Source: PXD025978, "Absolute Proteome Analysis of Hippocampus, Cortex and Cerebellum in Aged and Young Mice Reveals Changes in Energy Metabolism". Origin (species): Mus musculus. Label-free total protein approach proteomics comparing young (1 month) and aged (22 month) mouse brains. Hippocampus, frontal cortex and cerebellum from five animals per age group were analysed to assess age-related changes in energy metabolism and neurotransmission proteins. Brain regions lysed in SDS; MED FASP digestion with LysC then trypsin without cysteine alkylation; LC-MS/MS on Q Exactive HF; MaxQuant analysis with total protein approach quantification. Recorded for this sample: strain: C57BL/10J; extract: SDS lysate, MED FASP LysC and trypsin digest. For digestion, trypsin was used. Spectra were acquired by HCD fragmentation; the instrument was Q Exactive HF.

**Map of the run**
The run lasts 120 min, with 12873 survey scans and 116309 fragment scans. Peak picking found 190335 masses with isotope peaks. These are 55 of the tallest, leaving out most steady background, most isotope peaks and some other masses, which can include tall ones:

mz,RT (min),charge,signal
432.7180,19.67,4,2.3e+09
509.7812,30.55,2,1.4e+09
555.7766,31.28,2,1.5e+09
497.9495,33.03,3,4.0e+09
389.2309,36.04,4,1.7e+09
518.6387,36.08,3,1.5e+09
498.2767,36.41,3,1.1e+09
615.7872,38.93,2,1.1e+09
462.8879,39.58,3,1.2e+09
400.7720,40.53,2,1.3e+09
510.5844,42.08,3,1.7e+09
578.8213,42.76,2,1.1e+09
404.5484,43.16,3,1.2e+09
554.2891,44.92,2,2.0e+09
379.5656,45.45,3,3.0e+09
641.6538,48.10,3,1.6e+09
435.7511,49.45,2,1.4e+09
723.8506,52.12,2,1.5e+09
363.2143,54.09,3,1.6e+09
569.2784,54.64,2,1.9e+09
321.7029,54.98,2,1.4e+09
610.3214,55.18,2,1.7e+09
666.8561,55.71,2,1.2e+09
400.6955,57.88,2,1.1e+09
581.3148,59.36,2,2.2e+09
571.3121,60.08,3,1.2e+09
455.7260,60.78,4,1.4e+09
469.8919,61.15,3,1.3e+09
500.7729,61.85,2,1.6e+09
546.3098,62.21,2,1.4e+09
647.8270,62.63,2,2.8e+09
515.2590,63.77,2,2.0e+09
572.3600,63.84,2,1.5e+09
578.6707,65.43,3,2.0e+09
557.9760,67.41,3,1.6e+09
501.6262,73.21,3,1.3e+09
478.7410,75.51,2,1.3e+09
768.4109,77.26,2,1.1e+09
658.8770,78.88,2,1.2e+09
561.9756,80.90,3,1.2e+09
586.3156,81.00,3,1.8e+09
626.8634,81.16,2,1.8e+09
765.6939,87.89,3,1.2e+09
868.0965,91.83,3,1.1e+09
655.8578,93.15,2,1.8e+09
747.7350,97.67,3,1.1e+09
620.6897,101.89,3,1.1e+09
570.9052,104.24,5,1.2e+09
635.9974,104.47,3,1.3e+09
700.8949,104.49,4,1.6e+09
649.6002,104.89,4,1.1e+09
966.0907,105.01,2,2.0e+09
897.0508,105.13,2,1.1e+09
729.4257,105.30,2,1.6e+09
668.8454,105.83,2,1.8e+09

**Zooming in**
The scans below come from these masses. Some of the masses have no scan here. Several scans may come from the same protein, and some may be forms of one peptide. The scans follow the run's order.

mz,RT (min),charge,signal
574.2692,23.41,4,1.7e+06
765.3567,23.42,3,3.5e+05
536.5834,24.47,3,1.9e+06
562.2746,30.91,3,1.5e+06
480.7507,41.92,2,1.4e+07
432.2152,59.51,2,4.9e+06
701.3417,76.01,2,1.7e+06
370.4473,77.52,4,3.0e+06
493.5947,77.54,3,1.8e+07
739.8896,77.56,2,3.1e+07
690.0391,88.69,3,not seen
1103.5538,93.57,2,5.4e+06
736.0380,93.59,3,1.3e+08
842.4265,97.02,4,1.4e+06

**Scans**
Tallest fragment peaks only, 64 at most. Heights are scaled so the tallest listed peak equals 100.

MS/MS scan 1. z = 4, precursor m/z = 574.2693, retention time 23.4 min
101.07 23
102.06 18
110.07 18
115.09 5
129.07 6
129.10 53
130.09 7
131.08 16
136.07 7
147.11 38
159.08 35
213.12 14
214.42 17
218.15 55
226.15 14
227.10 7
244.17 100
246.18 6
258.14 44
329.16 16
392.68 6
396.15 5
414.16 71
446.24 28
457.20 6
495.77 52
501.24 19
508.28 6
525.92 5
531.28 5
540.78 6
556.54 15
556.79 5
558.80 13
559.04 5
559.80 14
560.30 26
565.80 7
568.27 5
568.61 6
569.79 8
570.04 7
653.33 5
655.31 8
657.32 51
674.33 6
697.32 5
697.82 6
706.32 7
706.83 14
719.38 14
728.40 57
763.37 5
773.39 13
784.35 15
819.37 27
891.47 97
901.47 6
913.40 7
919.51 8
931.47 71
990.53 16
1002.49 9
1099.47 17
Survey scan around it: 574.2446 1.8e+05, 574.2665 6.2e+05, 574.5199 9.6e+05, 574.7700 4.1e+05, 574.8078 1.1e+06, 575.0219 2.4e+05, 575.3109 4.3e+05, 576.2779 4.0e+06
Matched peaks: 147.11 y1; 244.17 y2; 657.32 y7; 329.16 y7^2; 129.07 b2; 501.24 b5; 655.31 b7; 784.35 b8; 392.68 b8^2; 913.40 b9; 457.20 b9^2; 1099.47 b11; 706.32 b14^2; 819.37 b16^2; 129.10 y1-18; 130.09 y1-17; 226.15 y2-18; 697.32 b14-18^2; 697.82 b14-17^2; 101.07 a2; 414.16 int. PGSGD; 102.06 immonium E
Candidate: GASREPGEEADKPSPEPGSGDPK - 90%

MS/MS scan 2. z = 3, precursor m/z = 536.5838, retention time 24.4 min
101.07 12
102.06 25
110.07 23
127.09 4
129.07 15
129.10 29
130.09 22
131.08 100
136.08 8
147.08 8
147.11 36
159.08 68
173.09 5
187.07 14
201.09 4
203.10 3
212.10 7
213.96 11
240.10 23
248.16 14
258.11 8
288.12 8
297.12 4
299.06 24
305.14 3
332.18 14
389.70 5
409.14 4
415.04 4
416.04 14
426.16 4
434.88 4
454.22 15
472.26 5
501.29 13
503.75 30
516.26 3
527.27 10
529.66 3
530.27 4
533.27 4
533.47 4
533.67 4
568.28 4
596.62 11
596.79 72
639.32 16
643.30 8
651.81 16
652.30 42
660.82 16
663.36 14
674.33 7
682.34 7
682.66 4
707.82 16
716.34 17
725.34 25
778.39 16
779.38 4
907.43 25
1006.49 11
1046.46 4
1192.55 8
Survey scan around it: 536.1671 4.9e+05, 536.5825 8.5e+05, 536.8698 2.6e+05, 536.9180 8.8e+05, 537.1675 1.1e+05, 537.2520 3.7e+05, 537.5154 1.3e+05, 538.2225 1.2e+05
Matched peaks: 147.11 y1; 248.16 y2; 663.36 y6; 332.18 y6^2; 778.39 y7; 389.70 y7^2; 907.43 y8; 454.22 y8^2; 1006.49 y9; 503.75 y9^2; 568.28 y10^2; 1192.55 y11; 596.79 y11^2; 660.82 y12^2; 725.34 y13^2; 159.08 b2; 288.12 b3; 129.10 y1-18; 130.09 y1-17; 651.81 y12-18^2; 652.30 y12-17^2; 716.34 y13-18^2; 131.08 a2; 173.09 int. AE-28; 187.07 int. GE; 201.09 int. AE; 240.10 int. EQ-18; 258.11 int. EQ; 101.07 immonium Q; 102.06 immonium E
Candidate: SAEQGEVEN[Deamidated]GRCVTK - 99%

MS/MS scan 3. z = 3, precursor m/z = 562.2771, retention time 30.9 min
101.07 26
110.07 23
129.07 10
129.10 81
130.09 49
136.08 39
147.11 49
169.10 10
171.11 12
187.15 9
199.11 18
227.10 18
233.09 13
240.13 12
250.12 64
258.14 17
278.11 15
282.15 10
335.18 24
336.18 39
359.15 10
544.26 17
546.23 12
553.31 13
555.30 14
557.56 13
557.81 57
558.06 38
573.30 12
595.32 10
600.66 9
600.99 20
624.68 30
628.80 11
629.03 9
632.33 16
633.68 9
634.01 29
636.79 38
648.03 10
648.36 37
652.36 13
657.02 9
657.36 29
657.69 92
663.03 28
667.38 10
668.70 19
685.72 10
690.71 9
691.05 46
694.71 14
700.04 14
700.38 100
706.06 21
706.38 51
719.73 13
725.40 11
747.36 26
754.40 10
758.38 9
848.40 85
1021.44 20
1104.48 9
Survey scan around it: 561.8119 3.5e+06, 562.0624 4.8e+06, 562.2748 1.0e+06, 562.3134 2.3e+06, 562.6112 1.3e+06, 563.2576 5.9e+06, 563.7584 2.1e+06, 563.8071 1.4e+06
Matched peaks: 147.11 y1; 573.30 y5; 758.38 y7; 1104.48 y11; 636.79 y13^2; 199.11 b2; 129.10 y1-18; 130.09 y1-17; 282.15 b3-18; 171.11 a2; 101.07 immonium Q; 110.07 immonium H
Candidate: TPTLPASGSN[Deamidated]GQTSTHK - 75%

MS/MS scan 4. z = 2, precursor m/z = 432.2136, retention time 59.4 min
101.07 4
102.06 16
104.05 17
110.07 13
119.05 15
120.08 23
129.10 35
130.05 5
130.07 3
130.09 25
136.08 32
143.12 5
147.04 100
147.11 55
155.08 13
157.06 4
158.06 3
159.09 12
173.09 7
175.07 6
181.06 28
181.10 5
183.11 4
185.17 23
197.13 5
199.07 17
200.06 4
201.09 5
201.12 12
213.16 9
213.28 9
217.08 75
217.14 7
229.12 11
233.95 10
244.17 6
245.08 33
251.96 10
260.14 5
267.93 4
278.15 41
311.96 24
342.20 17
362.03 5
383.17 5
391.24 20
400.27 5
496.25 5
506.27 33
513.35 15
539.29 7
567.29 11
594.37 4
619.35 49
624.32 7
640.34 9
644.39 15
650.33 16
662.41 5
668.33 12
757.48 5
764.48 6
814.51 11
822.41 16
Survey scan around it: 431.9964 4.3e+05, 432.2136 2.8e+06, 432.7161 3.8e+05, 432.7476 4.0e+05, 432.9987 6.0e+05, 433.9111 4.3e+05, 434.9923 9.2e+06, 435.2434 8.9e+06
Matched peaks: 147.11 y1; 278.15 y2; 391.24 y3; 506.27 y4; 619.35 y5; 245.08 b2; 129.10 y1-18; 130.09 y1-17; 260.14 y2-18; 217.08 a2; 342.20 int. LDI; 102.06 immonium E; 104.05 immonium M
Candidate: DELDIMK - 99%

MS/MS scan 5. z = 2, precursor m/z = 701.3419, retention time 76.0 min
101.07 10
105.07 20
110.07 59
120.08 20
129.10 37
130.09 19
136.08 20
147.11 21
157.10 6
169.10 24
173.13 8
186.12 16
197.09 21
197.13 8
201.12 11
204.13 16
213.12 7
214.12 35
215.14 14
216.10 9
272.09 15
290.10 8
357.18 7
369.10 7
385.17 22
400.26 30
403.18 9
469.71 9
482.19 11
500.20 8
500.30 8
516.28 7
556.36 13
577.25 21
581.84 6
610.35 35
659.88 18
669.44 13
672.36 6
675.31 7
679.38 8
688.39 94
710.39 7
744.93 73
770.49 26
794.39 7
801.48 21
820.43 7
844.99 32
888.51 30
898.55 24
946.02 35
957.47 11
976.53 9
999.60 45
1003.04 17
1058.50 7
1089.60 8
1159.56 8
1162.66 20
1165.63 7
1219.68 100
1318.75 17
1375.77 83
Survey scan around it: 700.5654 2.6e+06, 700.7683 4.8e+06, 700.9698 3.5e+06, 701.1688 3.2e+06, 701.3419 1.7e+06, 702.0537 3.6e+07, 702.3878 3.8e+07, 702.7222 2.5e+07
Matched peaks: 147.11 y1; 794.39 y6; 957.47 y7; 1058.50 y8; 1159.56 y9; 129.10 y1-18; 130.09 y1-17; 215.14 a2; 120.08 immonium F; 136.08 immonium Y
Candidate: ELTTYEIEEFK - 90%

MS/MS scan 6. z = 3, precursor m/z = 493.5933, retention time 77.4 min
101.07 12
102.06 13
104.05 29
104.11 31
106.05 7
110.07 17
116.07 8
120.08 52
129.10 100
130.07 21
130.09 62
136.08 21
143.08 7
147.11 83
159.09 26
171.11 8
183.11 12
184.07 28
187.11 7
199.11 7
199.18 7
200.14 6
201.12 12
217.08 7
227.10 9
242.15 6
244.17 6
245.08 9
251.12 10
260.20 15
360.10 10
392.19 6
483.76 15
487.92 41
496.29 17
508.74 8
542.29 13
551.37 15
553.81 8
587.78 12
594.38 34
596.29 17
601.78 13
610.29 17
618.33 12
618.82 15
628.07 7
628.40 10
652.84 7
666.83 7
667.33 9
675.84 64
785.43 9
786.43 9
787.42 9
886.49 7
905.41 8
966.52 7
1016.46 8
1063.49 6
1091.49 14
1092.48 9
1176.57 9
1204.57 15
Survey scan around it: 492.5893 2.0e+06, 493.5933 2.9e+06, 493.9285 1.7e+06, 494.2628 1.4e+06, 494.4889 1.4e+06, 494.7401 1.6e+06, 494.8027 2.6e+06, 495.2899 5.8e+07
Matched peaks: 147.11 y1; 260.20 y2; 496.29 y7^2; 553.81 y8^2; 618.33 y9^2; 675.84 y10^2; 610.29 b9^2; 666.83 b10^2; 129.10 y1-18; 130.09 y1-17; 227.10 b2-17; 1016.46 b8-17; 508.74 b8-17^2; 601.78 b9-17^2; 487.92 precursor-17^3; 217.08 int. DE-28; 245.08 int. DE; 360.10 int. DED; 102.06 immonium E; 120.08 immonium F; 159.09 immonium W; 618.82 y9^2+i; 667.33 b10^2+i
Candidate: KDEDLFREWLK - 99%

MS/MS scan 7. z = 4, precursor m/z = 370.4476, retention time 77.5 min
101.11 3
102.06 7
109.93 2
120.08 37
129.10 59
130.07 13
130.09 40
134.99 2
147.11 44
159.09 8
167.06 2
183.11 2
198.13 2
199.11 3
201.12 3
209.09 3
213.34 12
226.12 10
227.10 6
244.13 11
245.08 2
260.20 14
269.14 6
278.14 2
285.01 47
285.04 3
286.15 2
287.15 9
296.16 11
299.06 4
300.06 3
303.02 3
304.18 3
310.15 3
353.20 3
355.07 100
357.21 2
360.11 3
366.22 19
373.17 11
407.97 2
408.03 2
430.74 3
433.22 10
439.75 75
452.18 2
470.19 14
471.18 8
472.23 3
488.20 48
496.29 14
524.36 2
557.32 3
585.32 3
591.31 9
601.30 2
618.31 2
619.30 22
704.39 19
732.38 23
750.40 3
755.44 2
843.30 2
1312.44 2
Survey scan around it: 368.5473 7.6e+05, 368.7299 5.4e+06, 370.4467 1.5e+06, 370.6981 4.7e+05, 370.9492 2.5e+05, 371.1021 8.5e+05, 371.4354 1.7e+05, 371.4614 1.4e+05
The same neutral mass as scan 6, in a different charge state and at about the same time. Shared peaks include scan 6's y1, y2 and y7^2.
Matched peaks: 147.11 y1; 260.20 y2; 366.22 y5^2; 439.75 y6^2; 496.29 y7^2; 244.13 b2; 373.17 b3; 488.20 b4; 129.10 y1-18; 130.09 y1-17; 557.32 y4-18; 357.21 y5-18^2; 430.74 y6-18^2; 226.12 b2-18; 227.10 b2-17; 470.19 b4-18; 471.18 b4-17; 101.11 a1; 245.08 int. DE; 286.15 int. RE; 304.18 int. FR; 360.11 int. DED; 433.22 int. FRE; 472.23 int. REW; 585.32 int. REWL; 619.30 int. FREW; 102.06 immonium E; 120.08 immonium F; 159.09 immonium W
Candidate: KDEDLFREWLK - 99%

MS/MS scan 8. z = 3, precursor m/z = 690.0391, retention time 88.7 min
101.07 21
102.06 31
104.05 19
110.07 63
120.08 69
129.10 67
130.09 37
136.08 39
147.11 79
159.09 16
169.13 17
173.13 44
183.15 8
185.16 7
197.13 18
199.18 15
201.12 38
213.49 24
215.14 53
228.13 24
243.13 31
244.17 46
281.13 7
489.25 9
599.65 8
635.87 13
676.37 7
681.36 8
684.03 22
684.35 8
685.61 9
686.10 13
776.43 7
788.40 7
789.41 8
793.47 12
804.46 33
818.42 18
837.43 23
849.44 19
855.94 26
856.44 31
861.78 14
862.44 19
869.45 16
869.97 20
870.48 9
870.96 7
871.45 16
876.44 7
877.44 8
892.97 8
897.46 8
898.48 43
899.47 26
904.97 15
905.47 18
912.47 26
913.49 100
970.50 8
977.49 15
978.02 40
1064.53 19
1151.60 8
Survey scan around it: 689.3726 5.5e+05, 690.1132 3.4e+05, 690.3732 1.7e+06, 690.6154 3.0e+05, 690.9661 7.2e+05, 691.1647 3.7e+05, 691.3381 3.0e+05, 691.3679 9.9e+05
Matched peaks: 147.11 y1; 793.47 y6; 804.46 y14^2; 869.97 y15^2; 913.49 y16^2; 978.02 y17^2; 243.13 b2; 977.49 b9; 489.25 b9^2; 837.43 b15^2; 129.10 y1-18; 130.09 y1-17; 776.43 y6-17; 904.97 y16-17^2; 215.14 a2; 684.03 precursor-18^3; 684.35 precursor-17^3; 101.07 immonium Q; 102.06 immonium E; 104.05 immonium M; 120.08 immonium F; 905.47 y16-17^2+i
Candidate: LESMGFRVGQGLIERFTK - 90%

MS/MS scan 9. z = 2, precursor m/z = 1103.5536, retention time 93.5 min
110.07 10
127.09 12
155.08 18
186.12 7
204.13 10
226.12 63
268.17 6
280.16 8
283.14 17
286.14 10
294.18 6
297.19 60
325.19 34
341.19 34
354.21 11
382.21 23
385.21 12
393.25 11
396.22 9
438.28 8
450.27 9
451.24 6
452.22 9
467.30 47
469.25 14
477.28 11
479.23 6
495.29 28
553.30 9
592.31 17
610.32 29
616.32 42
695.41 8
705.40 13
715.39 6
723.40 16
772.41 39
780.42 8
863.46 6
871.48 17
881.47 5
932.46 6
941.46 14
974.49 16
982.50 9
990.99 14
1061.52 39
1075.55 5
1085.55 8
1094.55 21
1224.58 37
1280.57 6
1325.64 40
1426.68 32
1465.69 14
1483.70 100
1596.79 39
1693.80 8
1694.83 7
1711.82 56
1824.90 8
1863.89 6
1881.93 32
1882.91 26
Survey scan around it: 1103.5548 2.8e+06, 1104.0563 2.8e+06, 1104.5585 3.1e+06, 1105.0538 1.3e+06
Matched peaks: 204.13 y2; 341.19 y3; 469.25 y4; 616.32 y5; 715.39 y6; 772.41 y7; 871.48 y8; 974.49 y9; 1061.52 y10; 1224.58 y11; 1325.64 y12; 1426.68 y13; 1483.70 y14; 1596.79 y15; 1711.82 y16; 1824.90 y17; 1881.93 y18; 941.46 y18^2; 990.99 y19^2; 155.08 b2; 226.12 b3; 325.19 b4; 382.21 b5; 495.29 b6; 610.32 b7; 723.40 b8; 780.42 b9; 881.47 b10; 186.12 y2-18; 451.24 y4-18; 452.22 y4-17; 1465.69 y14-18; 1693.80 y16-18; 1863.89 y18-18; 932.46 y18-18^2; 477.28 b6-18; 592.31 b7-18; 705.40 b8-18; 863.46 b10-18; 127.09 a2; 297.19 a4; 354.21 a5; 467.30 a6; 695.41 a8; 1094.55 precursor-18^2; 268.17 int. PAV; 286.14 int. GID; 385.21 int. VGID; 553.30 int. PAVGID; 110.07 immonium H
Candidate: GPAVGIDLGTTYSCVGVFQHGK - 99%

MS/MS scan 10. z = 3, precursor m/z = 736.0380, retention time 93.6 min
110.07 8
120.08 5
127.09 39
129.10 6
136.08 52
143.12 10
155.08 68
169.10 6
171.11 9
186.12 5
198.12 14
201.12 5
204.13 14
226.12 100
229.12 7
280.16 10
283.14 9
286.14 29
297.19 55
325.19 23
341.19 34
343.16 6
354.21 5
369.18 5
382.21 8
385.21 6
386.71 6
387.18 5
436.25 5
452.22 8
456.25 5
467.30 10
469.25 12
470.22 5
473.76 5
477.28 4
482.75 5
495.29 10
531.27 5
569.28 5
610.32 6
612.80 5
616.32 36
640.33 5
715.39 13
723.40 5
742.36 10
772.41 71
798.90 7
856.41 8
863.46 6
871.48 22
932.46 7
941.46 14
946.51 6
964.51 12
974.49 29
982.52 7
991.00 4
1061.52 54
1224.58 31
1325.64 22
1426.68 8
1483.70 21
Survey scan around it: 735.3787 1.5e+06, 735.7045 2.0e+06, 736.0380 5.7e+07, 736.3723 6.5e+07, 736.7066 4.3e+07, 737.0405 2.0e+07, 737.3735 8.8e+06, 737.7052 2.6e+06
The same neutral mass as scan 9, in a different charge state and at about the same time. Recurring here: that scan's y9, y10, y11, y12, y13, y14, y18^2 and y19^2.
Matched peaks: 204.13 y2; 341.19 y3; 469.25 y4; 616.32 y5; 715.39 y6; 772.41 y7; 386.71 y7^2; 871.48 y8; 436.25 y8^2; 974.49 y9; 1061.52 y10; 531.27 y10^2; 1224.58 y11; 612.80 y11^2; 1325.64 y12; 1426.68 y13; 1483.70 y14; 742.36 y14^2; 798.90 y15^2; 856.41 y16^2; 941.46 y18^2; 991.00 y19^2; 155.08 b2; 226.12 b3; 325.19 b4; 382.21 b5; 495.29 b6; 610.32 b7; 723.40 b8; 982.52 b11; 129.10 y1-18; 186.12 y2-18; 452.22 y4-17; 932.46 y18-18^2; 477.28 b6-18; 863.46 b10-18; 964.51 b11-18; 127.09 a2; 198.12 a3; 297.19 a4; 354.21 a5; 467.30 a6; 143.12 int. AV-28; 169.10 int. PA; 171.11 int. AV; 201.12 int. ID-28; 229.12 int. ID; 286.14 int. GID; 385.21 int. VGID; 470.22 int. FQHG; 110.07 immonium H; 120.08 immonium F; 136.08 immonium Y
Candidate: GPAVGIDLGTTYSCVGVFQHGK - 99%

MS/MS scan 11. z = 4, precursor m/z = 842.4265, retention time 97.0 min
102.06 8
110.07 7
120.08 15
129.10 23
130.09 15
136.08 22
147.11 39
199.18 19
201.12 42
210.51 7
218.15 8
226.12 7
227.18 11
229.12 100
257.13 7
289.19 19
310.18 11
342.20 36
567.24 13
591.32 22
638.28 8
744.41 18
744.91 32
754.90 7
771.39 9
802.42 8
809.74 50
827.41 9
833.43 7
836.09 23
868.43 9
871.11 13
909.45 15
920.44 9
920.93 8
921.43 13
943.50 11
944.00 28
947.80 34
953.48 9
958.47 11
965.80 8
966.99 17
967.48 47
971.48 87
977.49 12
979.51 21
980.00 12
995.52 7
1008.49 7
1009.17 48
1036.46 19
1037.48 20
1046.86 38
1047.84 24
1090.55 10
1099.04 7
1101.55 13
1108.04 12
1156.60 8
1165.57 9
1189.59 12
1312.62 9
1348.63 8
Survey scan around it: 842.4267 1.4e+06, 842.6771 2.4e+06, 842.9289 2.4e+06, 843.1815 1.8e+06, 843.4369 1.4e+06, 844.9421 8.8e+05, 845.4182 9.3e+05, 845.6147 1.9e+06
Matched peaks: 147.11 y1; 218.15 y2; 289.19 y3; 977.49 y18^2; 1156.60 y21^2; 771.39 y21^3; 809.74 y22^3; 947.80 y26^3; 971.48 y27^3; 1009.17 y28^3; 1046.86 y29^3; 229.12 b2; 342.20 b3; 129.10 y1-18; 130.09 y1-17; 1037.48 b10-18; 201.12 a2; 199.18 int. II-28; 227.18 int. II; 102.06 immonium E; 120.08 immonium F; 136.08 immonium Y
Candidate: VEIIANDQGN[Deamidated]RTTPSYVAFTDTERLIGDAAK - 40% / VEIIAN[Deamidated]DQGNRTTPSYVAFTDTERLIGDAAK - 35%
Positional isomers that this scan does not fully resolve.

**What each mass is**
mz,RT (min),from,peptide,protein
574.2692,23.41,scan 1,GASREPGEEADKPSPEPGSGDPK,Ogfrl1
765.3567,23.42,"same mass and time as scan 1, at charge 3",GASREPGEEADKPSPEPGSGDPK,Ogfrl1
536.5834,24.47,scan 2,SAEQGEVEN[Deamidated]GRCVTK,Trappc6b
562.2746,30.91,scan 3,TPTLPASGSN[Deamidated]GQTSTHK (uncertain),"Ogfrl1, if the peptide is right"
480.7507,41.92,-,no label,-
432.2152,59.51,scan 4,DELDIMK,Trappc6b
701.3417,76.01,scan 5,ELTTYEIEEFK,Ogfrl1
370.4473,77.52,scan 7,KDEDLFREWLK,Banf1
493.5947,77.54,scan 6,KDEDLFREWLK,Banf1
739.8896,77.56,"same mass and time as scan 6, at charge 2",KDEDLFREWLK,Banf1
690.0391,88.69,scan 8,LESMGFRVGQGLIERFTK,Trappc6b
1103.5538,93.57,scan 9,GPAVGIDLGTTYSCVGVFQHGK,Hspa8
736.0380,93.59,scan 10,GPAVGIDLGTTYSCVGVFQHGK,Hspa8
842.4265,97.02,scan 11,VEIIANDQGN[Deamidated]RTTPSYVAFTDTERLIGDAAK (only a guess),"Hspa8 (or a close relative), if the peptide is right"

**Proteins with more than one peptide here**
- Scans 1 and 5: 2 peptides of Opioid growth factor receptor-like protein 1 (Ogfrl1, Q8VE52). These scans cover residues 176-186 and 369-391 of its 464 residues. Scan 3 may belong here too.
- Scans 2, 4 and 8: 3 peptides of Trafficking protein particle complex subunit 6B (Trappc6b, Q9D289). These scans cover residues 21-53 and 60-66 of its 158 residues.